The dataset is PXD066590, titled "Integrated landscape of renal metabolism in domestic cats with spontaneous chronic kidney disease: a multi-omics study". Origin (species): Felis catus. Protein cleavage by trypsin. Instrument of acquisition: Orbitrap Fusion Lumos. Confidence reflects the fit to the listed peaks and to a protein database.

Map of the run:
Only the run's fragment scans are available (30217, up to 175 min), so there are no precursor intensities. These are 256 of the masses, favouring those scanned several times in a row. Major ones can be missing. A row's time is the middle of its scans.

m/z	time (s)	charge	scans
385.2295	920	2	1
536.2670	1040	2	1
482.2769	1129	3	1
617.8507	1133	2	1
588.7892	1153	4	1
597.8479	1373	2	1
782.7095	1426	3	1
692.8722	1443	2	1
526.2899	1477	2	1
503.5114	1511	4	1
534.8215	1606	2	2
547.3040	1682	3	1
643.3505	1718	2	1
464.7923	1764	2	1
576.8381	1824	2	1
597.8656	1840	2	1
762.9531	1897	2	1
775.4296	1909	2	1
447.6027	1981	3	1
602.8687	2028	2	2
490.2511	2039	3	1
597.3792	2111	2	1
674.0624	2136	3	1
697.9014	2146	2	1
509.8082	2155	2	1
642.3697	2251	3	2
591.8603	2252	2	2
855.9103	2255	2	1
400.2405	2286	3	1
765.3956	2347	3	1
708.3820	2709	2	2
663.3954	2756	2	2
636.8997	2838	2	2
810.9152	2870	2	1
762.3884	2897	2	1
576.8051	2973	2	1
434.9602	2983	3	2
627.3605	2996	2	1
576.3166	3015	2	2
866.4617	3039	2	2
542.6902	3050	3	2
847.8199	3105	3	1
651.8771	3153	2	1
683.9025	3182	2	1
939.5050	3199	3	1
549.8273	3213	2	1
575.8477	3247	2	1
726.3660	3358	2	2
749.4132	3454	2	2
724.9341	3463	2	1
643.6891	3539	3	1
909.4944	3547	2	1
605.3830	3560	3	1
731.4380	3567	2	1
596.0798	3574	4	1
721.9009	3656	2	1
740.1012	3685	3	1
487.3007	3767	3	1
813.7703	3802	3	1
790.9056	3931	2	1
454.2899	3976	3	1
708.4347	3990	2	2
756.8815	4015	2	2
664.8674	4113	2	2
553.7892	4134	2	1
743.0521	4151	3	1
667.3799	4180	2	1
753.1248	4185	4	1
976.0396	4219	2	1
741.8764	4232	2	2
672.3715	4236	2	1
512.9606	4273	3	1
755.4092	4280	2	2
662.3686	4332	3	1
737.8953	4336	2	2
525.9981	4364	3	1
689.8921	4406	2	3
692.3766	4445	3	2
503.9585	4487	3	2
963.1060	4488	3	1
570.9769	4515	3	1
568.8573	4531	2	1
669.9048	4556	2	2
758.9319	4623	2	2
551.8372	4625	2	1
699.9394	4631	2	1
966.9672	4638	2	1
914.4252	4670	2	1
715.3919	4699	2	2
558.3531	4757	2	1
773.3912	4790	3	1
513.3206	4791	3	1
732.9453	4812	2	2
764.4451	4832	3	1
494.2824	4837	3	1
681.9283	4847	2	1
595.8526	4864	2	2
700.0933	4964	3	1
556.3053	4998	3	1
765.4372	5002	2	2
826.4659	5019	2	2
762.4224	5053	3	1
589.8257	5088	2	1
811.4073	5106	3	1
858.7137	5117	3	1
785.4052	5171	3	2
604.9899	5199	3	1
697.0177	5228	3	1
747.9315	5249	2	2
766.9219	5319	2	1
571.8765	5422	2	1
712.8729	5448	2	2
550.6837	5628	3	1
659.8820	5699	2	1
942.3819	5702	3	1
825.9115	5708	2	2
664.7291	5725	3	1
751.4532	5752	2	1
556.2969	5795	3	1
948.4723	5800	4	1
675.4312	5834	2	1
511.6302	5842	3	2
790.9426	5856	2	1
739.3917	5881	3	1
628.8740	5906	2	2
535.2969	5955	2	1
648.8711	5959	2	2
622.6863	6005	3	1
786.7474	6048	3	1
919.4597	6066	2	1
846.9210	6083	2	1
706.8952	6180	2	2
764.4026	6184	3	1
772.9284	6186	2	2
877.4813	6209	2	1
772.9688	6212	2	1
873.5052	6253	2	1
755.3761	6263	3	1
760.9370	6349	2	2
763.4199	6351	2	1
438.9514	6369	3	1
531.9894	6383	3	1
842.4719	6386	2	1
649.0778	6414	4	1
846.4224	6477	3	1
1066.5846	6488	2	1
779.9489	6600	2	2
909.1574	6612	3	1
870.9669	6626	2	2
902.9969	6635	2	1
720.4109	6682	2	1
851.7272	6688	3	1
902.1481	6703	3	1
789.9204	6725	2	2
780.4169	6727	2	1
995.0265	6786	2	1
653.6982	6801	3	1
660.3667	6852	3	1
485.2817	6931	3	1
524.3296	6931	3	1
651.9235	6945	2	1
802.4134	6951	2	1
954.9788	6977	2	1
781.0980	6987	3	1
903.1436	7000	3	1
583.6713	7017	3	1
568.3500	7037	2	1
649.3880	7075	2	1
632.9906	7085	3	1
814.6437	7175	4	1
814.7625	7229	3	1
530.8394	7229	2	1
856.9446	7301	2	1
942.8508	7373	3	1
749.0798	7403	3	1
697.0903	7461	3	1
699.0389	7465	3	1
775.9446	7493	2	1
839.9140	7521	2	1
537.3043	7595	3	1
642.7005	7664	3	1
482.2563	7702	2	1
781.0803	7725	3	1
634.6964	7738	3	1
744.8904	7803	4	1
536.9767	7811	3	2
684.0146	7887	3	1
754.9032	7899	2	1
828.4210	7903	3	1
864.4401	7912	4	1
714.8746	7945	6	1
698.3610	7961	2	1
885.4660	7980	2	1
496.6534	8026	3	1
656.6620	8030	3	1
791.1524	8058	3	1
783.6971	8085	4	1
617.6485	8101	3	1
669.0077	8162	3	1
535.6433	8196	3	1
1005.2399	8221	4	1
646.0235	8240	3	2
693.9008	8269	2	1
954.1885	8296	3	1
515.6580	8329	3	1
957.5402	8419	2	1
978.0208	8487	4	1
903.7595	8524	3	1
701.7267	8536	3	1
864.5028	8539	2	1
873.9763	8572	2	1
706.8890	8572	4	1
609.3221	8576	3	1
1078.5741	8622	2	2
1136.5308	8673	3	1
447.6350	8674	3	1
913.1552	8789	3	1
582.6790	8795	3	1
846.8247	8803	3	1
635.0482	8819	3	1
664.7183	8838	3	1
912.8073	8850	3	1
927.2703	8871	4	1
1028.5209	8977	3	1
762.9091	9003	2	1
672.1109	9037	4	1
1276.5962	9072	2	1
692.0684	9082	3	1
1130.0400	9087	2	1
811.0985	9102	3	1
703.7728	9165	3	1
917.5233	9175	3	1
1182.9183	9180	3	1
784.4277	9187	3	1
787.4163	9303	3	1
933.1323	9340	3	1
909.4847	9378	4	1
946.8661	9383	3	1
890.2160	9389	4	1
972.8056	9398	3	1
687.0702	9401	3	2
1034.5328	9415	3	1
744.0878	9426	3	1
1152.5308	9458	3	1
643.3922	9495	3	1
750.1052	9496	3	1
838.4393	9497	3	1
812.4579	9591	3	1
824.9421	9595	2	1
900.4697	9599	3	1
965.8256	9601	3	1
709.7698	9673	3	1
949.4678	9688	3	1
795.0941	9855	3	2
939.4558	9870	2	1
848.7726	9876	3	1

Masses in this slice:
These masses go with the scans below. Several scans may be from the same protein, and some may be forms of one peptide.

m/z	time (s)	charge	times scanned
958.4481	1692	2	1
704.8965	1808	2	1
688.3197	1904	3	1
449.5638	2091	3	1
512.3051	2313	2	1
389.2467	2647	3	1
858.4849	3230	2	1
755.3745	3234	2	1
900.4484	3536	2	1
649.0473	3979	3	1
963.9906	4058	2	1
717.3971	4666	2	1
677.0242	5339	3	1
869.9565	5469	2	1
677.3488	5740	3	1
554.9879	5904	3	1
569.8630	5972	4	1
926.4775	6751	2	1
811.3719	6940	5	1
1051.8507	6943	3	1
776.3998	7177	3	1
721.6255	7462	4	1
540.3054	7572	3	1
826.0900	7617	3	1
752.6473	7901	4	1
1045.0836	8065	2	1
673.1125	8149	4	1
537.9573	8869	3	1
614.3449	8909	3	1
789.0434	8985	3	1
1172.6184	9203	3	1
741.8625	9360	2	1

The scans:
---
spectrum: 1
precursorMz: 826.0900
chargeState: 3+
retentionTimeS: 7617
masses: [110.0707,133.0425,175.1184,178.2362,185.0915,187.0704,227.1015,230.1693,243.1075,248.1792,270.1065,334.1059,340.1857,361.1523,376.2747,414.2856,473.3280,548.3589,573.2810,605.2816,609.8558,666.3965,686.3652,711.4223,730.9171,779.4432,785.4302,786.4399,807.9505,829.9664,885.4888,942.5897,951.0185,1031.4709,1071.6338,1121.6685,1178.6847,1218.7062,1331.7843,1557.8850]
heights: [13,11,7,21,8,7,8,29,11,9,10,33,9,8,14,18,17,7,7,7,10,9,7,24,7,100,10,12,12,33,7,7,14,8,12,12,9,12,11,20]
Annotated peaks:
y(1) +K(+229.16)	376.27
y(2) +P	473.33
y(5)^2 +VVR	414.29
y(6) +D	942.59
y(7) +E	1071.63
y(8) +F	1218.71
y(8)^2	609.86
y(9) +L	1331.78
y(9)^2	666.40
y(10)^2 +E	730.92
y(11) +P	1557.89
y(11)^2	779.44
y(12)^2 +T	829.97
y(14)^2 +NQ	951.02
b(2) +DA	187.07
b(3) +M(+15.99)	334.11
y(13)-NH3^2	885.49
b(3)-CH4SO	270.11
int(PE)	227.10
int(NQ)	243.11
int(PEL)	340.19
intact tag	230.17
Call: DAM(+15.99)LENQTPELFEDVVRPK(+229.16)
Reliability: 99%
Protein: Fatty acid synthase (FASN, A0ABI7YDG3)

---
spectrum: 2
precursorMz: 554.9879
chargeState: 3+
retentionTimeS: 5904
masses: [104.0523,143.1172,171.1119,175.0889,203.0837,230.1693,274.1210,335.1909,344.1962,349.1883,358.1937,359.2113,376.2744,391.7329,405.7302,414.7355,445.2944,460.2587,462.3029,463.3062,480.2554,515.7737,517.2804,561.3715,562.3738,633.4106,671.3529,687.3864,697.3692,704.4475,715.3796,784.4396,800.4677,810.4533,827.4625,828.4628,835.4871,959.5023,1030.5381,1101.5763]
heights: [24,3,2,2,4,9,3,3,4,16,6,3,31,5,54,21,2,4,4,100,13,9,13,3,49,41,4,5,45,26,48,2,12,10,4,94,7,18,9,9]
Annotated peaks:
y(1) +K(+229.16)	376.27
y(2) +S	463.31
y(3) +V	562.37
y(4) +A	633.41
y(5) +A	704.45
y(6) +M	835.49
b(1) +(+229.16)-E	359.21
b(2) +T	460.26
b(3) +G	517.28
b(5) +PT	715.38
b(6) +L	828.46
b(7) +M	959.50
b(8) +A	1030.54
b(9) +A	1101.58
y(2)-H2O	445.29
b(5)-H2O	697.37
b(6)-H2O	810.45
a(5)	687.39
a(6)	800.47
int(AV-CO)	143.12
int(AV)	171.11
int(MA-CO)	175.09
int(MA)	203.08
int(MAA)	274.12
M immonium	104.05
intact tag	230.17
Call: (+229.16)-ETGPTLMAAVSK(+229.16)
Reliability: 99%
Protein: Fatty acid synthase (FASN, A0ABI7YDG3)

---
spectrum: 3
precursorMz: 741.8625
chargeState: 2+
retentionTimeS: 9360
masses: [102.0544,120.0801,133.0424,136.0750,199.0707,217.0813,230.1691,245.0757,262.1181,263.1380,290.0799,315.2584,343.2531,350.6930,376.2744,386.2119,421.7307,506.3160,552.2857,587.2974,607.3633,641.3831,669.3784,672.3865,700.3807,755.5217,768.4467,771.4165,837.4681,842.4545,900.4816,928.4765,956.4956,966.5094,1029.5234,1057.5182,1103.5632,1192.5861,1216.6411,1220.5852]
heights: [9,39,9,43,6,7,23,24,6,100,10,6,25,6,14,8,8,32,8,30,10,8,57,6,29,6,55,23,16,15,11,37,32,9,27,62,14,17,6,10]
Annotated peaks:
y(2) +PF	263.14
b(1) +(+229.16)-L	343.25
b(2) +Y	506.32
b(3) +Y	669.38
b(4) +V	768.45
b(5) +C(+57.02)	928.48
b(6) +E	1057.52
b(7) +Y	1220.59
a(1)	315.26
a(3)	641.38
a(5)	900.48
a(6)	1029.52
a(7)	1192.59
int(C(+57.02)E)	290.08
E immonium	102.05
F immonium	120.08
C(cam) immonium	133.04
Y immonium	136.08
intact tag	230.17
Call: (+229.16)-LYYVC(+57.02)EYPF
Reliability: 99%
Protein: C-type lectin domain-containing protein (CLEC11A, A0ABI8AKB1)

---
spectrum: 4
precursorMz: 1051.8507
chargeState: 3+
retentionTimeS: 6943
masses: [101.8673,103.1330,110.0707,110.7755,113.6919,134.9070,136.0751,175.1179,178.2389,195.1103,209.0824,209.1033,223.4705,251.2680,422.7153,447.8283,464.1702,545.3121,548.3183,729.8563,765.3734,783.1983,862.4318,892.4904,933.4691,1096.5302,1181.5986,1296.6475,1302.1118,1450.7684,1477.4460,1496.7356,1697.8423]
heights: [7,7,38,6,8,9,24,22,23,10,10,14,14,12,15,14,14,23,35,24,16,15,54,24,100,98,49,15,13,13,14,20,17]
Annotated peaks:
y(1) +R	175.12
y(4) +PLY	548.32
y(8)	892.49
y(11) +GTM	1181.60
y(14) +SLD	1496.74
b(3) +(+229.16)-SLD	545.31
b(6) +STE	862.43
b(7) +A	933.47
b(8) +Y	1096.53
b(11)^2 +PQH	729.86
b(12)^2 +A	765.37
int(HA)	209.10
H immonium	110.07
Y immonium	136.08
Call: (+229.16)-SLDSTEAYPQHAQSLDGTMGSSIPLYR
Reliability: 90%
Protein: Sorbin and SH3 domain containing 2 (SORBS2, A0ABI7X4B2)

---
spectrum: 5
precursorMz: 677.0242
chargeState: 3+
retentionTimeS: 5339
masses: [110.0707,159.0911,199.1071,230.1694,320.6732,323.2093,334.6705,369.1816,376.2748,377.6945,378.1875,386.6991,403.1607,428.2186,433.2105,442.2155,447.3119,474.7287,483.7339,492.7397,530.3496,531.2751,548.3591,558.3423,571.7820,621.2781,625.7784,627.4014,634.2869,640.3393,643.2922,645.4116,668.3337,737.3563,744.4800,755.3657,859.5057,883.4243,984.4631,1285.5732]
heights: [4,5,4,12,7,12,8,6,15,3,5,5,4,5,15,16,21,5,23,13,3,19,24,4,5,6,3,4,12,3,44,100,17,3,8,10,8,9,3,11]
Annotated peaks:
y(1) +K(+229.16)	376.27
y(2) +A	447.31
y(3) +T	548.36
y(4) +P	645.41
y(4)^2	323.21
y(5) +V	744.48
y(6) +D	859.51
b(2) +(+229.16)-WD	531.28
b(3) +H	668.33
b(3)^2	334.67
b(4) +S	755.37
b(4)^2	378.19
b(5) +Q	883.42
b(5)^2	442.22
b(6) +T	984.46
b(6)^2	492.74
b(8) +WD	1285.57
b(8)^2	643.29
y(3)-H2O	530.35
y(4)-H2O	627.40
b(4)-H2O	737.36
b(4)-H2O^2	369.18
b(5)-H2O^2	433.21
b(6)-H2O^2	483.73
b(8)-H2O^2	634.29
a(3)	640.34
int(PT)	199.11
int(TWD)	403.16
H immonium	110.07
W immonium	159.09
intact tag	230.17
Call: (+229.16)-WDHSQTWDVPTAK(+229.16)
Reliability: 99%
Protein: Fatty acid synthase (FASN, A0ABI7YDG3)

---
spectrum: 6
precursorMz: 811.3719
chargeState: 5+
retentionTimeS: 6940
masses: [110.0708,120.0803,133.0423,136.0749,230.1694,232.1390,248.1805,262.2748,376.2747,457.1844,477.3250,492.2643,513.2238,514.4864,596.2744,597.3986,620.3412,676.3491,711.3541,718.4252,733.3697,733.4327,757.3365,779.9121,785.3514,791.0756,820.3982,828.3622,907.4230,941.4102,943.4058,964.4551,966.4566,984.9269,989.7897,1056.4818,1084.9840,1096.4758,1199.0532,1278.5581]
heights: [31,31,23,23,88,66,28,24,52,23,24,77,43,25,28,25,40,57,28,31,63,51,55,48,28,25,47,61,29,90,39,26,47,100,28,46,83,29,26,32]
Annotated peaks:
y(2) +GR	232.14
y(6)	757.34
y(8) +AD	943.41
y(9) +L	1056.48
y(14)^2	828.36
y(16)^2 +PE	941.41
y(17)^2 +S	984.93
y(19)^2 +SI	1084.98
y(22)^2 +C(+57.02)NI	1278.56
b(2) +(+229.16)-DF	492.26
b(4) +PS	676.35
b(5) +G	733.37
b(6) +S	820.40
b(8) +SG	964.46
H immonium	110.07
F immonium	120.08
C(cam) immonium	133.04
Y immonium	136.07
intact tag	230.17
Call: (+229.16)-DFPSGSSGSSASTVC(+57.02)NISISPESPDHYLADHC(+57.02)IDGR via the M+1 peak
Reliability: 90%
Protein: Fatty acid synthase (FASN, A0ABI7YDG3)

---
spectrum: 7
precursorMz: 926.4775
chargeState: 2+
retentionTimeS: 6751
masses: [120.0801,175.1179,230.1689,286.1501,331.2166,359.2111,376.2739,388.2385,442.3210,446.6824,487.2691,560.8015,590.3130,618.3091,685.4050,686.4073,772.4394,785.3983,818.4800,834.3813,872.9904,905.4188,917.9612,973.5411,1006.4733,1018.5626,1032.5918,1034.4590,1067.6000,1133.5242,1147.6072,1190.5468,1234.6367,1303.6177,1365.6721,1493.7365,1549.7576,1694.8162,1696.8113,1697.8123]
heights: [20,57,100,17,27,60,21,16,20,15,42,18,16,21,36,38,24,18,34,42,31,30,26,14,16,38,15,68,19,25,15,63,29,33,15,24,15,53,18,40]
Annotated peaks:
y(1) +R	175.12
y(7)	818.48
y(9) +AE	1018.56
y(10) +E	1147.61
y(11) +S	1234.64
y(12) +M	1365.67
y(13) +Q	1493.74
b(1) +(+229.16)-E	359.21
b(2) +Q	487.27
b(3) +M	618.31
b(5) +SE	834.38
b(6) +A	905.42
b(7) +E	1034.46
b(8) +V	1133.52
b(9) +G	1190.55
b(10) +I	1303.62
b(12) +FV	1549.76
y(2)-NH3	286.15
a(1)	331.22
a(3)	590.31
prec-NH3^2	917.96
F immonium	120.08
intact tag	230.17
Call: (+229.16)-EQMSEAEVGIFVQR
Reliability: 99%
Protein: Enoyl-CoA hydratase domain containing 2 (ECHDC2, A0ABI7ZC36)

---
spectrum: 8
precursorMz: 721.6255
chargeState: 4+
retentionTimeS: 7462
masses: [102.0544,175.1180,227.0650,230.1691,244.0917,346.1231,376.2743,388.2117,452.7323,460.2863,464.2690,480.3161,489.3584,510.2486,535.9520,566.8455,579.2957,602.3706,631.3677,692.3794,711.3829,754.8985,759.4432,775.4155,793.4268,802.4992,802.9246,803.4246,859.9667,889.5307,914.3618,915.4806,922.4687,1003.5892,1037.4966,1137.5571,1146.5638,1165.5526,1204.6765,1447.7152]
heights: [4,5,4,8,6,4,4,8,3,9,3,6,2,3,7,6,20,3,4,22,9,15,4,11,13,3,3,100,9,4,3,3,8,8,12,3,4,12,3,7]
Annotated peaks:
y(1) +R	175.12
y(4) +TIA	460.29
y(8)^2	566.85
y(9)^2 +E	631.37
y(10)^2 +C(+57.02)	711.38
y(11)^2 +S	754.90
y(12)^2 +P	803.42
y(12)^3	535.95
y(13)^2 +L	859.97
b(2) +(+229.16)-YA	464.27
b(3) +D	579.30
b(4) +L	692.38
b(5) +T	793.43
b(6) +E	922.47
b(7) +D	1037.50
b(8) +Q	1165.55
y(14)-NH3^2	915.48
b(5)-H2O	775.42
b(16)-NH3^2	1146.56
a(8)	1137.56
int(DQ)	244.09
int(TED)	346.12
E immonium	102.05
intact tag	230.17
Call: (+229.16)-YADLTEDQLPSC(+57.02)ESLK(+229.16)DTIAR
Reliability: 99%
Protein: Phosphoglycerate mutase (PGAM1, A0ABI7Y6N8)

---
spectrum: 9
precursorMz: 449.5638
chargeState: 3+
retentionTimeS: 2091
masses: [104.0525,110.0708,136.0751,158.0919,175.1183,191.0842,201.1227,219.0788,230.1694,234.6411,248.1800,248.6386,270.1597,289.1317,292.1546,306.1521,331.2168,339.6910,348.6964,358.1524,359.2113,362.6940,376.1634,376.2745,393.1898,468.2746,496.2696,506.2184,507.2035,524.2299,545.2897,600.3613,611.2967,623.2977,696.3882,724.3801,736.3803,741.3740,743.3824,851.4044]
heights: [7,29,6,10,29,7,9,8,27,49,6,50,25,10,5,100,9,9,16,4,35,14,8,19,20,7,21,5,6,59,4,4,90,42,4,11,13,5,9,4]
Annotated peaks:
y(1) +R	175.12
y(3) +SM	393.19
y(4) +M	524.23
y(5) +V	623.30
y(6) +L	736.38
y(7) +D	851.40
b(1) +(+229.16)-E	359.21
b(2) +H	496.27
b(2)^2	248.64
b(3) +D	611.30
b(3)^2	306.15
b(4) +L	724.38
b(4)^2	362.69
y(1)-NH3	158.09
y(2)-NH3	289.13
y(3)-NH3	376.16
y(4)-H2O	506.22
y(4)-NH3	507.20
a(1)	331.22
a(2)	468.27
a(4)	696.39
int(MS-CO)	191.08
int(MS)	219.08
M immonium	104.05
H immonium	110.07
intact tag	230.17
Call: (+229.16)-EHDLVMSMR
Reliability: 99%
Protein: Fatty acid synthase (FASN, A0ABI7YDG3)

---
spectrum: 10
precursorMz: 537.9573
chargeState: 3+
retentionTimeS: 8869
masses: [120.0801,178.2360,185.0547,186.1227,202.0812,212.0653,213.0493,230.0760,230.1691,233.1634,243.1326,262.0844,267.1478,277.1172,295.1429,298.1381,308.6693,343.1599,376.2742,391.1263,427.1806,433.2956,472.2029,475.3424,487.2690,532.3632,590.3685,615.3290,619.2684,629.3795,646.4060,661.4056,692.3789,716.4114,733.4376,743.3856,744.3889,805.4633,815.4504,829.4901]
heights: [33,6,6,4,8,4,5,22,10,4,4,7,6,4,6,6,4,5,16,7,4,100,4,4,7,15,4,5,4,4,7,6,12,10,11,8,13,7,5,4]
Annotated peaks:
y(1) +K(+229.16)	376.27
y(2) +G	433.30
y(3) +V	532.36
y(4) +N	646.41
y(5) +S	733.44
b(2) +DN	230.08
b(3) +L	343.16
b(4) +E	472.20
b(5) +F	619.27
y(4)-NH3	629.38
y(5)-NH3	716.41
y(6)-NH3	829.49
b(2)-H2O	212.07
b(2)-NH3	213.05
a(2)	202.08
int(LE)	243.13
int(FF-CO)	267.15
int(EF)	277.12
int(FF)	295.14
F immonium	120.08
intact tag	230.17
Call: DNLEFFLSNVGK(+229.16)
Reliability: 99%
Protein: Fatty acid synthase (FASN, A0ABI7YDG3)

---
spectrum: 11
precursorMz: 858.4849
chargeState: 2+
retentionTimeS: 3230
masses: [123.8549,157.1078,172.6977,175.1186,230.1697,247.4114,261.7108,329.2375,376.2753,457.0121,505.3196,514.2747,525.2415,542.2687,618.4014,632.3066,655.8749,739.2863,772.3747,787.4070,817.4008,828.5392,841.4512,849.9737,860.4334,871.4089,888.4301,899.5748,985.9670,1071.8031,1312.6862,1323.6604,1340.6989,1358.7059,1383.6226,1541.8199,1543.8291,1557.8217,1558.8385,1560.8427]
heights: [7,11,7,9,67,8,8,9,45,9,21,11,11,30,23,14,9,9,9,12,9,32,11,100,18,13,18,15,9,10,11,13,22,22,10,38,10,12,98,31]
Annotated peaks:
y(1) +K(+229.16)	376.28
y(2) +E	505.32
y(3) +L	618.40
y(5) +PI	828.54
y(6) +A	899.57
b(4)	542.27
b(6) +QF	817.40
b(7) +A	888.43
b(11)	1340.70
b(4)-NH3	525.24
b(7)-NH3	871.41
b(11)-NH3	1323.66
a(4)	514.27
a(7)	860.43
prec-NH3^2	849.97
intact tag	230.17
Call: RQQEQFAPILEK(+229.16)
Reliability: 99%
Protein: Fatty acid synthase (FASN, A0ABI7YDG3)

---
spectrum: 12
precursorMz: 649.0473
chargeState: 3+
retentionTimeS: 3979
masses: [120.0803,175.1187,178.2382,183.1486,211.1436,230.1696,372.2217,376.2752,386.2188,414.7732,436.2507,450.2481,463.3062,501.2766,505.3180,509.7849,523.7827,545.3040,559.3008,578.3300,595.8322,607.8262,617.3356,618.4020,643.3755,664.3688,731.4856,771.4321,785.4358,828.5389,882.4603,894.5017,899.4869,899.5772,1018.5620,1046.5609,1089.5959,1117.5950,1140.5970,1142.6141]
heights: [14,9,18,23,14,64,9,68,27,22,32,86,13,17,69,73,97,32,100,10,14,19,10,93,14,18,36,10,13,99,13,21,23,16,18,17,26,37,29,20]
Compared with scan 11, this peptide measures about 229.16 Da heavier. Recurring here: scan 11's y(1), y(2), y(3), y(5) and y(6). Shifted by that mass: that scan's b(4) to 771.43, b(6) to 1046.56, b(7) to 1117.60.
Annotated peaks:
y(1) +K(+229.16)	376.28
y(2) +E	505.32
y(3) +L	618.40
y(4) +I	731.49
y(5) +P	828.54
y(5)^2	414.77
y(6) +A	899.58
b(4)	771.43
b(4)^2	386.22
b(5) +Q	899.49
b(5)^2	450.25
b(6) +F	1046.56
b(6)^2	523.78
b(7) +A	1117.60
b(7)^2	559.30
b(8)^2 +P	607.83
b(9)^2 +I	664.37
b(11)^2 +LE	785.44
b(5)-NH3	882.46
a(6)	1018.56
a(7)	1089.60
prec-NH3^3	643.38
int(PI-CO)	183.15
int(PI)	211.14
F immonium	120.08
intact tag	230.17
Call: (+229.16)-RQQEQFAPILEK(+229.16)
Reliability: 99%
Protein: Fatty acid synthase (FASN, A0ABI7YDG3)

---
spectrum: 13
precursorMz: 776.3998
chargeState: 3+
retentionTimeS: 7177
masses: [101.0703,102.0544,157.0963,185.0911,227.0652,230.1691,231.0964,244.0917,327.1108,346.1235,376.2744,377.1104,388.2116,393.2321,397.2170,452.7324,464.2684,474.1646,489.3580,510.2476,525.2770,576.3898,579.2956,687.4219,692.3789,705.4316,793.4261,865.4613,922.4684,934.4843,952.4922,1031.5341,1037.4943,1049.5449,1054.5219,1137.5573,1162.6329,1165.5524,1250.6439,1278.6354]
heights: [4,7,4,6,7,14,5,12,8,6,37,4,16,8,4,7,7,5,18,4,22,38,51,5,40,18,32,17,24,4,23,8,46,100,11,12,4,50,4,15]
Against scan 8, this peptide measures about 556.30 Da lighter. The peaks in common include scan 8's b(2), b(3), b(4), b(5), b(6), b(7) and b(8). Moved by the same mass, divided by the ion's charge: that scan's y(12)^2 to 525.28 (y(7)^2 here).
Annotated peaks:
y(1) +K(+229.16)	376.27
y(2) +L	489.36
y(3) +S	576.39
y(4) +E	705.43
y(5) +C(+57.02)	865.46
y(6) +S	952.49
y(7) +P	1049.54
y(7)^2	525.28
y(8) +L	1162.63
b(1) +(+229.16)-Y	393.23
b(2) +A	464.27
b(3) +D	579.30
b(4) +L	692.38
b(5) +T	793.43
b(6) +E	922.47
b(7) +D	1037.49
b(8) +Q	1165.55
b(9) +L	1278.64
y(4)-H2O	687.42
y(6)-H2O	934.48
y(7)-H2O	1031.53
a(8)	1137.56
a(9)	1250.64
int(PS-CO)	157.10
int(PS)	185.09
int(TE)	231.10
int(DQ)	244.09
int(TED)	346.12
int(SC(+57.02)E)	377.11
int(PSC(+57.02)E)	474.16
Q immonium	101.07
E immonium	102.05
intact tag	230.17
Call: (+229.16)-YADLTEDQLPSC(+57.02)ESLK(+229.16)
Reliability: 99%
Protein: Phosphoglycerate mutase (PGAM1, A0ABI7Y6N8)

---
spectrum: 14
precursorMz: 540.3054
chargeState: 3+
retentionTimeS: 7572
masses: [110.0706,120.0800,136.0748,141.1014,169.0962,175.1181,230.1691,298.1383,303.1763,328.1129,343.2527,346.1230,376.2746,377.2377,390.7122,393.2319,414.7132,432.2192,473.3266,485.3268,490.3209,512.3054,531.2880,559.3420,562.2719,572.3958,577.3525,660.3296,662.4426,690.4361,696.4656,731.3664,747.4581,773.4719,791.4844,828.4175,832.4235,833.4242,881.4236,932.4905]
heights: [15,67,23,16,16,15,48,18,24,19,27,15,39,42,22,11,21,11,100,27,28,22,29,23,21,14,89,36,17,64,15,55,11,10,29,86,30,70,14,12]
Annotated peaks:
y(1) +R	175.12
y(2) +Q	303.18
y(3) +E	432.22
y(4) +V	531.29
y(5) +E	660.33
y(6) +A	731.37
y(7) +P	828.42
y(7)^2	414.71
b(1) +(+229.16)-L	343.25
b(2) +F	490.32
b(3) +S	577.35
b(4) +L	690.44
b(5) +T	791.48
b(3)-H2O	559.34
b(5)-H2O	773.47
a(4)	662.44
int(PA-CO)	141.10
int(PA)	169.10
int(PAE)	298.14
F immonium	120.08
intact tag	230.17
Call: (+229.16)-LFSLTPAEVEQR
Reliability: 99%
Protein: Sorting nexin-17 (SNX17, A0ABI7X699)

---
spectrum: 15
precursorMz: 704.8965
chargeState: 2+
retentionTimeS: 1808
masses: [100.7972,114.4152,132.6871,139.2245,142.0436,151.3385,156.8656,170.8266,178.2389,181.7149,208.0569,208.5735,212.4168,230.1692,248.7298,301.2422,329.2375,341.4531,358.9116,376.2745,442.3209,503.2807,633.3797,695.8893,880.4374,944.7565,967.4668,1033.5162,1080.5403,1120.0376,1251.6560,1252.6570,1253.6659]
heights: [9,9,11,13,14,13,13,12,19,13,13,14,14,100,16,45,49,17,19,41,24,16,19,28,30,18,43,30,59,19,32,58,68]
Annotated peaks:
y(1) +K(+229.16)	376.27
y(3) +QE	633.38
y(5) +SC(+57.02)	880.44
y(6) +S	967.47
b(1) +(+229.16)-V	329.24
b(2) +I	442.32
b(7)	1033.52
a(1)	301.24
prec-H2O^2	695.89
intact tag	230.17
Call: (+229.16)-VISSC(+57.02)QEK(+229.16)
Reliability: 99%
Protein: Insulin like growth factor 2 receptor (IGF2R, A0ABI7ZK70)

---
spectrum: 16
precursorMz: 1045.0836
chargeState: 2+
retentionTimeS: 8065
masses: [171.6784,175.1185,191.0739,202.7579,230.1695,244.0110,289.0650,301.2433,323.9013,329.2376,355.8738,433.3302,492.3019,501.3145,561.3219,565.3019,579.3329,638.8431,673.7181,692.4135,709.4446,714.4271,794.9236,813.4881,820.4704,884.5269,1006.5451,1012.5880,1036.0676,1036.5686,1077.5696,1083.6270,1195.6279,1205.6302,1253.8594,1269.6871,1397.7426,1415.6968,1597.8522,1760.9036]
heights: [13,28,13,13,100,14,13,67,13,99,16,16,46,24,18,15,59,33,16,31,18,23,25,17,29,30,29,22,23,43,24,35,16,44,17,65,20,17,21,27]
Annotated peaks:
y(1) +R	175.12
y(4) +LVN	501.31
y(6) +NV	714.43
y(7) +V	813.49
y(8) +A	884.53
y(9) +Q	1012.59
y(10) +A	1083.63
y(12) +GE	1269.69
y(13) +Q	1397.74
y(15) +SL	1597.85
y(16) +Y	1760.90
b(1) +(+229.16)-V	329.24
b(2) +Y	492.30
b(3) +S	579.33
b(4) +L	692.41
b(5) +Q	820.47
b(7) +GE	1006.55
b(8) +A	1077.57
b(9) +Q	1205.63
y(11)-NH3	1195.63
b(3)-H2O	561.32
a(1)	301.24
prec-H2O^2	1036.07
prec-NH3^2	1036.57
intact tag	230.17
Call: (+229.16)-VYSLQGEAQAVNVLVNR
Reliability: 99%
Protein: Fatty acid synthase (FASN, A0ABI7YDG3)

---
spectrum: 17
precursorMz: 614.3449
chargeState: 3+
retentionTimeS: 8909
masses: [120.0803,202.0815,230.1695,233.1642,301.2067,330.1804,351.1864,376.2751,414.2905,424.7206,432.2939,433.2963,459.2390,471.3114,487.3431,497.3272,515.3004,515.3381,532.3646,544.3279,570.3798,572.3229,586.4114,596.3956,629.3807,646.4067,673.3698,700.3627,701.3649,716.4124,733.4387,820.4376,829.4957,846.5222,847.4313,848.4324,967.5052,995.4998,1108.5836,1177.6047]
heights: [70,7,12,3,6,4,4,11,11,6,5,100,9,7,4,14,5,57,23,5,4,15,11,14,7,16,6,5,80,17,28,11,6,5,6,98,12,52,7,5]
Relative to scan 10, this peptide measures about 229.16 Da heavier. Shared peaks include that scan's y(1), y(2), y(3), y(4) and y(5). Moved by the same mass: that scan's b(2) to 459.24, b(3) to 572.32, b(4) to 701.36, b(5) to 848.43.
Annotated peaks:
y(1) +K(+229.16)	376.28
y(2) +G	433.30
y(3) +V	532.36
y(4) +N	646.41
y(5) +S	733.44
y(6) +L	846.52
b(2) +(+229.16)-DN	459.24
b(3) +L	572.32
b(4) +E	701.36
b(5) +F	848.43
b(6) +F	995.50
b(7) +L	1108.58
y(3)-NH3	515.34
y(4)-NH3	629.38
y(5)-NH3	716.41
y(6)-NH3	829.50
b(8)-H2O	1177.60
a(3)	544.33
a(4)	673.37
a(5)	820.44
a(6)	967.51
int(SN)	202.08
F immonium	120.08
intact tag	230.17
Call: (+229.16)-DNLEFFLSNVGK(+229.16)
Reliability: 99%
Protein: Fatty acid synthase (FASN, A0ABI7YDG3)

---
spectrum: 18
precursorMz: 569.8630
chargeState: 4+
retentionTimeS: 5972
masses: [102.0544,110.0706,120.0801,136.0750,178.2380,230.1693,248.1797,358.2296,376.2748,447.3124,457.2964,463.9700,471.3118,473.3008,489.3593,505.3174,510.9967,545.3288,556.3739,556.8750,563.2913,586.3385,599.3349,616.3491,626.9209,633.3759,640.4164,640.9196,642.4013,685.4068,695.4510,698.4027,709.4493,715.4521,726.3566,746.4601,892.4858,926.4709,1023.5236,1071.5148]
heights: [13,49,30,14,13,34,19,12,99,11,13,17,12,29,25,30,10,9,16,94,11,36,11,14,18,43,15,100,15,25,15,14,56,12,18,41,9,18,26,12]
Annotated peaks:
y(1) +K(+229.16)	376.27
y(2) +E	505.32
y(3) +Q	633.38
y(4) +L	746.46
b(4)	642.40
b(6)^2 +IK(+229.16)	556.88
b(8)^2 +PA	640.92
b(9)^2 +H	709.45
b(9)^3	473.30
b(10)^3 +I	511.00
y(3)-NH3	616.35
E immonium	102.05
H immonium	110.07
intact tag	230.17
Call: (+229.16)-ALEVIK(+229.16)PAHILQEK(+229.16)
Reliability: 99%
Protein: Eukaryotic translation initiation factor 3 subunit A (EIF3A, A0ABI7WQT7)

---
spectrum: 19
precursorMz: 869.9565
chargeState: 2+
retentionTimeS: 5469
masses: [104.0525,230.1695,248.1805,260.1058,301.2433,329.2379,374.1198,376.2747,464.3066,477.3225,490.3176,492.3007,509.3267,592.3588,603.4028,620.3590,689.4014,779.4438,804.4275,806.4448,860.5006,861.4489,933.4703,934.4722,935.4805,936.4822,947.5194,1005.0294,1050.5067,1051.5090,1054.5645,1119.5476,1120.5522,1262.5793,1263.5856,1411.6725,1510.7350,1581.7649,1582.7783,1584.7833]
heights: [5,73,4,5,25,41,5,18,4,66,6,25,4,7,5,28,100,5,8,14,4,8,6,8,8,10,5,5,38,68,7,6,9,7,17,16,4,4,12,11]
Annotated peaks:
y(1) +K(+229.16)	376.27
y(2) +T	477.32
y(4) +PD	689.40
y(5) +D	804.43
y(6) +E	933.47
y(7) +W	1119.55
b(1) +(+229.16)-V	329.24
b(2) +Y	492.30
b(3) +Q	620.36
b(4) +W	806.44
b(5) +E	935.48
b(6) +D	1050.51
b(8) +PD	1262.58
a(1)	301.24
a(2)	464.31
prec-NH3^2	861.45
intact tag	230.17
y(6) M+1	934.47
b(5) M+1	936.48
y(7) M+1	1120.55
Call: (+229.16)-VYQWEDPDTK(+229.16)
Reliability: 99%
Protein: Fatty acid synthase (FASN, A0ABI7YDG3)

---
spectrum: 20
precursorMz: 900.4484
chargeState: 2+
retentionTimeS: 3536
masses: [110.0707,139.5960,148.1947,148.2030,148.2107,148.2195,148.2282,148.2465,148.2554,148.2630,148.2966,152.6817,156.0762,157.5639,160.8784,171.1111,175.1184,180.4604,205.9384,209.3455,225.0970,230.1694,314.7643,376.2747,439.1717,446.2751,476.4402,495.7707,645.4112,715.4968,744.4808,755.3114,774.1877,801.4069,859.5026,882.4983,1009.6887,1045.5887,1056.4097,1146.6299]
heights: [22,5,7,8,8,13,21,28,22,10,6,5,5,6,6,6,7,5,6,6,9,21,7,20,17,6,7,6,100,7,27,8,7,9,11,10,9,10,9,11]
Against scan 5, this peptide measures about 229.17 Da lighter. Recurring here: scan 5's y(1), y(4), y(5) and y(6). Moved by the same mass: that scan's b(3) to 439.17, b(6) to 755.31, b(8) to 1056.41.
Annotated peaks:
y(1) +K(+229.16)	376.27
y(4) +PTA	645.41
y(5) +V	744.48
y(6) +D	859.50
y(7) +W	1045.59
y(8) +T	1146.63
b(3) +WDH	439.17
b(6) +SQT	755.31
b(8) +WD	1056.41
int(HS)	225.10
H immonium	110.07
intact tag	230.17
Call: WDHSQTWDVPTAK(+229.16)
Reliability: 99%
Protein: Fatty acid synthase (FASN, A0ABI7YDG3)

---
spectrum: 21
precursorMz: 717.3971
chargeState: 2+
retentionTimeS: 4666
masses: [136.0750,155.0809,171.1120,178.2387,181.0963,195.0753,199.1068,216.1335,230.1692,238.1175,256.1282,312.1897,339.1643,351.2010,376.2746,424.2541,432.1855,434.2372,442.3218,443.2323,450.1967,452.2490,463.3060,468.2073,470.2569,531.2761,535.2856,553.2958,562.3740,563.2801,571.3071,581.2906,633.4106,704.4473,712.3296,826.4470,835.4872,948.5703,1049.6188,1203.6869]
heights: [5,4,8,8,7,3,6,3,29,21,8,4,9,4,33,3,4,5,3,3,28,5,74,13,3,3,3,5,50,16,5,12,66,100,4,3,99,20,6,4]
Against scan 2, this peptide measures about 229.16 Da lighter. Shared peaks include that scan's y(1), y(2), y(3), y(4), y(5) and y(6).
Annotated peaks:
y(1) +K(+229.16)	376.27
y(2) +S	463.31
y(3) +V	562.37
y(4) +A	633.41
y(5) +A	704.45
y(6) +M	835.49
y(7) +L	948.57
y(8) +T	1049.62
y(10) +GP	1203.69
b(5)-H2O	468.21
b(6)-H2O	581.29
b(7)-H2O	712.33
int(GP)	155.08
int(AV)	171.11
int(PT-H2O)	181.10
int(PT)	199.11
int(TGP-H2O)	238.12
int(TGP)	256.13
int(PTL)	312.19
int(PTLM)	443.23
intact tag	230.17
Call: ETGPTLMAAVSK(+229.16)
Reliability: 99%
Protein: Fatty acid synthase (FASN, A0ABI7YDG3)

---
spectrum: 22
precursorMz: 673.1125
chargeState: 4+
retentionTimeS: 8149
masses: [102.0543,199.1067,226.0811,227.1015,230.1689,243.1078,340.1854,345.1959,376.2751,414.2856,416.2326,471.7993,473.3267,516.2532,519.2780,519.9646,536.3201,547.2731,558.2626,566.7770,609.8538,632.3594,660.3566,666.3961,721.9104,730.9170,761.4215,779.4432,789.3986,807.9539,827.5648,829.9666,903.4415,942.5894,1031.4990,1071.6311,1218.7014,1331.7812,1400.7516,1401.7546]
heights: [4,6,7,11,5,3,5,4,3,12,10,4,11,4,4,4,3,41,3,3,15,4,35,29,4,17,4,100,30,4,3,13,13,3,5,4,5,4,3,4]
Compared with scan 1, the neutral mass is about 213.17 Da heavier. Recurring here: scan 1's y(7), y(8), y(8)^2, y(9), y(9)^2, y(10)^2, y(11)^2 and y(12)^2. Shifted by that mass: that scan's b(3) to 547.27.
Annotated peaks:
y(1) +K(+229.16)	376.28
y(2) +P	473.33
y(5) +VVR	827.56
y(5)^2	414.29
y(6) +D	942.59
y(6)^2	471.80
y(7) +E	1071.63
y(7)^2	536.32
y(8) +F	1218.70
y(8)^2	609.85
y(9) +L	1331.78
y(9)^2	666.40
y(10)^2 +E	730.92
y(11)^2 +P	779.44
y(11)^3	519.96
y(12)^2 +T	829.97
b(1) +(+229.16)-D	345.20
b(2) +A	416.23
b(3) +M	547.27
b(4) +L	660.36
b(5) +E	789.40
b(6) +N	903.44
b(7) +Q	1031.50
y(10)-H2O^2	721.91
a(3)	519.28
a(4)	632.36
int(TP)	199.11
int(PE)	227.10
int(NQ)	243.11
int(PEL)	340.19
E immonium	102.05
intact tag	230.17
Call: (+229.16)-DAMLENQTPELFEDVVRPK(+229.16)
Reliability: 99%
Protein: Fatty acid synthase (FASN, A0ABI7YDG3)

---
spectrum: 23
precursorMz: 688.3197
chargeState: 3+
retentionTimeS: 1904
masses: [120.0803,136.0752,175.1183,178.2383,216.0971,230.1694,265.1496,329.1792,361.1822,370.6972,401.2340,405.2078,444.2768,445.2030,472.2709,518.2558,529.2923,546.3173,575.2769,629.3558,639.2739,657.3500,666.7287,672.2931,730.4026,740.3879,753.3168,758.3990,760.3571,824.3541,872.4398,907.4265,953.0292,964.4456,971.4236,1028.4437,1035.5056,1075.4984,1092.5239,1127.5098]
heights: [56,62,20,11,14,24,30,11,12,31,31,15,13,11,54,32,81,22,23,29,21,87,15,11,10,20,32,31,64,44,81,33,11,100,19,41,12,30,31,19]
Annotated peaks:
y(1) +R	175.12
y(5)	639.27
y(6) +N	753.32
y(7) +A	824.35
y(8) +F	971.42
y(9) +G	1028.44
b(2) +(+229.16)-GN	401.23
b(3) +A	472.27
b(4) +G	529.29
b(5) +Q	657.35
b(6) +T	758.40
b(7) +N	872.44
b(8) +Y	1035.51
b(9) +G	1092.52
y(5)-CH4SO	575.28
y(7)-CH4SO	760.36
y(8)-CH4SO	907.43
y(9)-CH4SO	964.45
y(10)-CH4SO	1127.51
b(6)-H2O	740.39
b(9)-NH3	1075.50
a(3)	444.28
a(5)	629.36
a(6)	730.40
int(TN)	216.10
F immonium	120.08
Y immonium	136.08
intact tag	230.17
Call: (+229.16)-GNAGQTNYGFANSTM(+15.99)ER
Reliability: 99%
Protein: Fatty acid synthase (FASN, A0ABI7YDG3)

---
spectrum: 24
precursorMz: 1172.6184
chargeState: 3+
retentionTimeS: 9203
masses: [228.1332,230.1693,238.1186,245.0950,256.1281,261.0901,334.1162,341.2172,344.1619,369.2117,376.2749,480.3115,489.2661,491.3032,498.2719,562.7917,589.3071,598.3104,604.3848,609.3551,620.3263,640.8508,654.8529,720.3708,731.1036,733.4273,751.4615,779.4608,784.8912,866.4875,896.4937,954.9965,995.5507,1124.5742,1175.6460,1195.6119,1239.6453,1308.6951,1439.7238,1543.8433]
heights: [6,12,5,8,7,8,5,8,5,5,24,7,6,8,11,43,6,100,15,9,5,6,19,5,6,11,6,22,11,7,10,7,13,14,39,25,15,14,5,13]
Annotated peaks:
y(1) +K(+229.16)	376.27
y(2) +D	491.30
y(3) +L	604.38
y(4) +E	733.43
y(5) +Y	896.49
y(8) +PM(+15.99)V	1239.65
y(8)^2	620.33
b(2) +(+229.16)-HL	480.31
b(3) +E	609.36
b(5) +GL	779.46
b(6) +S	866.49
b(7)^2 +E	498.27
b(8) +E	1124.57
b(8)^2	562.79
b(9) +A	1195.61
b(9)^2	598.31
b(10) +I	1308.70
b(10)^2	654.85
b(11) +M	1439.72
b(11)^2	720.37
b(12)^2 +E	784.89
b(15)^2 +LNL	955.00
y(8)-CH4SO	1175.65
y(12)-CH4SO	1543.84
b(7)-H2O^2	489.27
b(9)-H2O^2	589.31
a(5)	751.46
int(LN)	228.13
int(PTG-H2O)	238.12
int(PM(+15.99))	245.10
int(PTG)	256.13
int(ME)	261.09
int(LNL)	341.22
int(PM(+15.99)V)	344.16
int(LPTG)	369.21
intact tag	230.17
Call: (+229.16)-HLEGLSEEAIMELNLPTGIPM(+15.99)VYELDK(+229.16)
Reliability: 99%
Protein: Phosphoglycerate mutase (PGAM1, A0ABI7Y6N8)

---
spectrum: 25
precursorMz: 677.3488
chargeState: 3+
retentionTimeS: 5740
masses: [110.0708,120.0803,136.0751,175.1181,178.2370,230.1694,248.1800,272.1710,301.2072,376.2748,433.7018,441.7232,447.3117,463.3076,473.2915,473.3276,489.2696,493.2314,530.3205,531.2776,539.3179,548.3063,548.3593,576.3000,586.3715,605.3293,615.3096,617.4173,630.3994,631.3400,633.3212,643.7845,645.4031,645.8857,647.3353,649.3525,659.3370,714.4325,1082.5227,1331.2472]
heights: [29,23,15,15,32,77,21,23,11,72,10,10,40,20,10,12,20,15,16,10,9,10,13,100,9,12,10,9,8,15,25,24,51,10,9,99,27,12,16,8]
Relative to scan 5, this peptide measures about 0.97 Da heavier. Shared peaks include scan 5's b(2), y(1), y(2) and y(3). Moved by the same mass, divided by the ion's charge: scan 5's b(6)^2 to 493.23, b(8)^2 to 643.78.
Annotated peaks:
y(1) +K(+229.16)	376.27
y(2) +A	447.31
y(3) +T	548.36
b(2) +(+229.16)-WD	531.28
b(6)^2	493.23
b(8)^2 +WD	643.78
b(5)-H2O^2	433.70
H immonium	110.07
intact tag	230.17
Call: (+229.16)-WDHSQ(+0.98)TWDVPTAK(+229.16)
Reliability: 95%
Protein: Fatty acid synthase (FASN, A0ABI7YDG3)

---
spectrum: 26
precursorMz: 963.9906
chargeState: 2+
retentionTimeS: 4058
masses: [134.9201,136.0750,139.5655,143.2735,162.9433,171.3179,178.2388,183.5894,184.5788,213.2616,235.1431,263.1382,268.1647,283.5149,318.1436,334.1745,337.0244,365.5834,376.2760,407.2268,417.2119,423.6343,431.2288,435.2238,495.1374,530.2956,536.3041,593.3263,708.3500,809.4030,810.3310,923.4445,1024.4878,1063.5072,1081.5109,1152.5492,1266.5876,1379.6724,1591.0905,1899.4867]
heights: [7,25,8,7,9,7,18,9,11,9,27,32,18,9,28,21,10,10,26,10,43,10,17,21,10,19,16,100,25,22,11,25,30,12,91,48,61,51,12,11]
Annotated peaks:
y(1) +K(+229.16)	376.28
y(2) +C(+57.02)	536.30
y(3) +G	593.33
y(4) +D	708.35
y(5) +T	809.40
y(6) +N	923.44
y(7) +T	1024.49
y(8) +G	1081.51
y(9) +A	1152.55
y(10) +N	1266.59
y(11) +L	1379.67
b(2) +VY	263.14
b(3) +A	334.17
b(4) +T	435.22
y(8)-H2O	1063.51
b(4)-H2O	417.21
b(5)-H2O	530.30
a(2)	235.14
a(4)	407.23
Y immonium	136.08
Call: VYATILNAGTNTDGC(+57.02)K(+229.16)
Reliability: 99%
Protein: Fatty acid synthase (FASN, A0ABI7YDG3)

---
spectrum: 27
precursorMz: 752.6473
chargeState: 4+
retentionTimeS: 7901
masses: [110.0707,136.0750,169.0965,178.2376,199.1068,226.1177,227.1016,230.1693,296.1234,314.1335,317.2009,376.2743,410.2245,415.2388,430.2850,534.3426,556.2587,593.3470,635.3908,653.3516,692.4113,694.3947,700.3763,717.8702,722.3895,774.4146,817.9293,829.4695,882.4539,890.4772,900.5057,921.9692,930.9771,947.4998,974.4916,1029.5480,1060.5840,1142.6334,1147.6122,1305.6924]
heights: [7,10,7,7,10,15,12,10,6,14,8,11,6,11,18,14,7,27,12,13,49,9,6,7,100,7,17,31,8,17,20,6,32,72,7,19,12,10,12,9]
Annotated peaks:
y(1) +K(+229.16)	376.27
y(3) +GT	534.34
y(4) +T	635.39
y(5) +G	692.41
y(6) +H	829.47
y(6)^2	415.24
y(7) +A	900.51
y(8) +E	1029.55
y(9) +I	1142.63
y(10) +Y	1305.69
y(10)^2	653.35
y(11)^2 +E	717.87
y(12)^2 +L	774.41
y(13)^2 +S	817.93
y(14)^2 +E	882.45
y(15)^2 +P	930.98
y(16)^2 +S	974.49
b(1) +(+229.16)-S	317.20
b(2) +L	430.29
b(3) +Y	593.35
b(4) +E	722.39
b(6) +PA	890.48
b(7) +G	947.50
b(8) +L	1060.58
b(9) +S	1147.61
y(15)-H2O^2	921.97
a(4)	694.39
int(PA)	169.10
int(EP-CO)	199.11
int(PAG)	226.12
int(EP)	227.10
int(SPE-H2O)	296.12
int(SPE)	314.13
int(PESLE)	556.26
H immonium	110.07
Y immonium	136.08
intact tag	230.17
Call: (+229.16)-SLYEPAGLSPESLEYIEAHGTGTK(+229.16)
Reliability: 99%
Protein: Fatty acid synthase (FASN, A0ABI7YDG3)

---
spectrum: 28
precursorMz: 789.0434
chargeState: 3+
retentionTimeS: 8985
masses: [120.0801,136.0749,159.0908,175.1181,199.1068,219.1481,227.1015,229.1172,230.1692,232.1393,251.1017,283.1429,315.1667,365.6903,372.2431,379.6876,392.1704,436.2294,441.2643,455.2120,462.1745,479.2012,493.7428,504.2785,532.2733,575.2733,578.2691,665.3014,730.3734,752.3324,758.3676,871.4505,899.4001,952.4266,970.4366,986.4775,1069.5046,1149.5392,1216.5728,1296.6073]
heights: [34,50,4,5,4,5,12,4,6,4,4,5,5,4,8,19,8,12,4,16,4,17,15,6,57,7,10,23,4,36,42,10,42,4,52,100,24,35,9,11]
Annotated peaks:
y(1) +R	175.12
y(2) +G	232.14
y(3) +C(+57.02)	392.17
y(4) +S	479.20
y(5) +V	578.27
y(6) +S	665.30
y(7) +S	752.33
y(8) +F	899.40
y(9) +A	970.44
y(10) +V	1069.50
y(11) +F	1216.57
b(2) +(+229.16)-AA	372.24
b(3) +C(+57.02)	532.27
b(5) +PE	758.37
b(6) +L	871.45
b(7) +D	986.48
b(8) +Y	1149.54
b(9) +F	1296.61
y(4)-NH3	462.17
y(9)-H2O	952.43
a(3)	504.28
a(5)	730.37
int(PE-CO)	199.11
int(PE)	227.10
int(LD)	229.12
int(PELD)	455.21
F immonium	120.08
Y immonium	136.07
intact tag	230.17
Call: (+229.16)-AAC(+57.02)PELDYFVAFSSVSC(+57.02)GR
Reliability: 99%
Protein: Fatty acid synthase (FASN, A0ABI7YDG3)

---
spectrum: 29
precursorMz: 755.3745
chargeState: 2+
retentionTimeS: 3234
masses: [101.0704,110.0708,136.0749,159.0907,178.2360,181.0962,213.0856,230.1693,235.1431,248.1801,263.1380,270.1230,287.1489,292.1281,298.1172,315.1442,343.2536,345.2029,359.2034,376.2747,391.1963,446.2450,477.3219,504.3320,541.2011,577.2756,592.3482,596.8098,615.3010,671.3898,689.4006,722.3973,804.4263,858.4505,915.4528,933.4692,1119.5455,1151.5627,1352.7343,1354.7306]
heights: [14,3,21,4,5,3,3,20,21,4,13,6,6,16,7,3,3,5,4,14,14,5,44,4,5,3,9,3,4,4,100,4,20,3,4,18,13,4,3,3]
Compared with scan 19, the neutral mass is about 229.16 Da lighter. Recurring here: scan 19's y(1), y(2), y(4), y(5), y(6) and y(7). Moved by the same mass: that scan's b(2) to 263.14, b(3) to 391.20, b(4) to 577.28.
Annotated peaks:
y(1) +K(+229.16)	376.27
y(2) +T	477.32
y(3) +D	592.35
y(4) +P	689.40
y(5) +D	804.43
y(6) +E	933.47
y(7) +W	1119.55
b(2) +VY	263.14
b(3) +Q	391.20
b(4) +W	577.28
y(4)-H2O	671.39
y(6)-H2O	915.45
y(8)-H2O^2	615.30
a(2)	235.14
int(DP)	213.09
int(QW-CO)	287.15
int(YQ)	292.13
int(QW)	315.14
Q immonium	101.07
Y immonium	136.07
W immonium	159.09
intact tag	230.17
Call: VYQWEDPDTK(+229.16)
Reliability: 99%
Protein: Fatty acid synthase (FASN, A0ABI7YDG3)

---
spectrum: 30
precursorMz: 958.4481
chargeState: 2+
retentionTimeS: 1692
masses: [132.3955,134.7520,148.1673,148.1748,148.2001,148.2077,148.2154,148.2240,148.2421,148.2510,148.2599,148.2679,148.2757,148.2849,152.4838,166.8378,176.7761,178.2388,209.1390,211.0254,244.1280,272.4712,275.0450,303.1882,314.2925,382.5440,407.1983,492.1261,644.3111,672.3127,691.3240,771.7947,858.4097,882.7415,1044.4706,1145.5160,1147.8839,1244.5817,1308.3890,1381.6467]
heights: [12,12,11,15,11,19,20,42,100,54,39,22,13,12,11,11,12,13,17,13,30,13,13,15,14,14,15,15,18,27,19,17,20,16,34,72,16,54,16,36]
Annotated peaks:
y(8)	858.41
y(10) +GE	1044.47
y(11) +T	1145.52
y(12) +V	1244.58
y(13) +H	1381.65
y(13)^2	691.32
b(3) +SGV	244.13
b(4) +Y	407.20
b(6) +QH	672.31
a(6)	644.31
Call: SGVYQHVTGEMMGGHAVR
Reliability: 90%
Protein: Cathepsin B (CTSB, A0ABI7WT34)

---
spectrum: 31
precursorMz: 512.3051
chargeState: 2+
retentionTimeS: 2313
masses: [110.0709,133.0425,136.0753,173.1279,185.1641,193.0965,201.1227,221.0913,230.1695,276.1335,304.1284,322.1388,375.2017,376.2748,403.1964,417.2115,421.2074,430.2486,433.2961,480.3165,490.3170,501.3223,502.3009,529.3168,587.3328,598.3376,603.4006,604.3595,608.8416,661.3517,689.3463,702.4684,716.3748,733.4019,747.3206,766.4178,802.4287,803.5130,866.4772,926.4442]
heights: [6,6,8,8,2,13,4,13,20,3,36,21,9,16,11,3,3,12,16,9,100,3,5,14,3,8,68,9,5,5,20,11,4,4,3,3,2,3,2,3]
Annotated peaks:
y(1) +K(+229.16)	376.27
y(2) +G	433.30
y(3) +G	490.32
y(4) +L	603.40
y(5) +V	702.47
y(6) +T	803.51
b(2) +GY	221.09
b(3) +T	322.14
b(4) +V	421.21
b(3)-H2O	304.13
b(4)-H2O	403.20
a(2)	193.10
int(TV-CO)	173.13
int(TV)	201.12
Y immonium	136.08
intact tag	230.17
Call: GYTVLGGK(+229.16)
Reliability: 99%
Protein: Fatty acid synthase (FASN, A0ABI7YDG3)

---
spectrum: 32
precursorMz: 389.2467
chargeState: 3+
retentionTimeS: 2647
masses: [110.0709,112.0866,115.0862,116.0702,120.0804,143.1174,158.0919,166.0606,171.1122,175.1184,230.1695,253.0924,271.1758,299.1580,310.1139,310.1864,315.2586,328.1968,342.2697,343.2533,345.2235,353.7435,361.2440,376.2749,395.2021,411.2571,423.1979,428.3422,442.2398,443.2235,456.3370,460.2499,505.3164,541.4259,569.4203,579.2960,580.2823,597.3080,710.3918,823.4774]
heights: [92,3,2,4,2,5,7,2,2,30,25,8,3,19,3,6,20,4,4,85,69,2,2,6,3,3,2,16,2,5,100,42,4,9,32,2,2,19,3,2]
Annotated peaks:
y(1) +R	175.12
y(3) +GI	345.22
y(4) +D	460.25
y(5) +H	597.31
y(5)^2	299.16
y(6) +I	710.39
y(7) +L	823.48
b(1) +(+229.16)-L	343.25
b(2) +L	456.34
b(3) +I	569.42
b(4)^2 +H	353.74
b(5)^2 +D	411.26
y(1)-NH3	158.09
y(2)-NH3	271.18
y(3)-NH3	328.20
y(4)-H2O	442.24
y(4)-NH3	443.22
y(5)-H2O	579.30
y(5)-NH3	580.28
a(1)	315.26
a(2)	428.34
a(3)	541.43
int(GI-CO)	143.12
int(GI)	171.11
int(HD)	253.09
int(HDG)	310.11
int(IHDG)	423.20
H immonium	110.07
R-NH3 immonium	112.09
intact tag	230.17
Call: (+229.16)-LLIHDGIR
Reliability: 99%
Protein: Phospholysine phosphohistidine inorganic pyrophosphate phosphatase (LHPP, A0ABI7WQA4)

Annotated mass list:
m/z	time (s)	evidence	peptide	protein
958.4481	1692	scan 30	SGVYQHVTGEMMGGHAVR	CTSB
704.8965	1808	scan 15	(+229.16)-VISSC(+57.02)QEK(+229.16)	IGF2R
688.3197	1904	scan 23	(+229.16)-GNAGQTNYGFANSTM(+15.99)ER	FASN
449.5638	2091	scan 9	(+229.16)-EHDLVMSMR	FASN
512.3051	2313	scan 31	GYTVLGGK(+229.16)	FASN
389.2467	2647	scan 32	(+229.16)-LLIHDGIR	LHPP
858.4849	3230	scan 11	RQQEQFAPILEK(+229.16)	FASN
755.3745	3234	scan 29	VYQWEDPDTK(+229.16)	FASN
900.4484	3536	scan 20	WDHSQTWDVPTAK(+229.16)	FASN
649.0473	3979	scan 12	(+229.16)-RQQEQFAPILEK(+229.16)	FASN
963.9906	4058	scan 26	VYATILNAGTNTDGC(+57.02)K(+229.16)	FASN
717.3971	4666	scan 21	ETGPTLMAAVSK(+229.16)	FASN
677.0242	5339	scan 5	(+229.16)-WDHSQTWDVPTAK(+229.16)	FASN
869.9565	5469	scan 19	(+229.16)-VYQWEDPDTK(+229.16)	FASN
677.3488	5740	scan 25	(+229.16)-WDHSQ(+0.98)TWDVPTAK(+229.16)	FASN
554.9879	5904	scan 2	(+229.16)-ETGPTLMAAVSK(+229.16)	FASN
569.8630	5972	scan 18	(+229.16)-ALEVIK(+229.16)PAHILQEK(+229.16)	EIF3A
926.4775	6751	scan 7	(+229.16)-EQMSEAEVGIFVQR	ECHDC2
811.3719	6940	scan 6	(+229.16)-DFPSGSSGSSASTVC(+57.02)NISISPESPDHYLADHC(+57.02)IDGR via the M+1 peak	FASN
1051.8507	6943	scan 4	(+229.16)-SLDSTEAYPQHAQSLDGTMGSSIPLYR	SORBS2
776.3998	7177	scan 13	(+229.16)-YADLTEDQLPSC(+57.02)ESLK(+229.16)	PGAM1
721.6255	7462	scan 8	(+229.16)-YADLTEDQLPSC(+57.02)ESLK(+229.16)DTIAR	PGAM1
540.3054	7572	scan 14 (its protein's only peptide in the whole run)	(+229.16)-LFSLTPAEVEQR	SNX17 (rests on one peptide)
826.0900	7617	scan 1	DAM(+15.99)LENQTPELFEDVVRPK(+229.16)	FASN
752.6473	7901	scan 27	(+229.16)-SLYEPAGLSPESLEYIEAHGTGTK(+229.16)	FASN
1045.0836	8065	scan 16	(+229.16)-VYSLQGEAQAVNVLVNR	FASN
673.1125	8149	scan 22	(+229.16)-DAMLENQTPELFEDVVRPK(+229.16)	FASN
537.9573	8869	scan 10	DNLEFFLSNVGK(+229.16)	FASN
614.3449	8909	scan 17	(+229.16)-DNLEFFLSNVGK(+229.16)	FASN
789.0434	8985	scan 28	(+229.16)-AAC(+57.02)PELDYFVAFSSVSC(+57.02)GR	FASN
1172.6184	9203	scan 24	(+229.16)-HLEGLSEEAIMELNLPTGIPM(+15.99)VYELDK(+229.16)	PGAM1
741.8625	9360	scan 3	(+229.16)-LYYVC(+57.02)EYPF	CLEC11A

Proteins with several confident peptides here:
- Scans 1, 2, 5, 6, 9, 10, 11, 12, 16, 17, 19, 20, 21, 22, 23, 25, 26, 27, 28, 29 and 31: 14 peptides of Fatty acid synthase (FASN, A0ABI7YDG3). These scans cover residues 395-410, 428-451, 622-629, 944-955, 989-1037, 1112-1121, 1221-1237, 1260-1271, 2022-2033, 2132-2150, 2163-2198 and 2325-2333 of its 2668 residues.
- Scans 8, 13 and 24: 3 peptides of Phosphoglycerate mutase (PGAM1, A0ABI7Y6N8). These scans cover residues 220-240 and 274-300 of its 332 residues.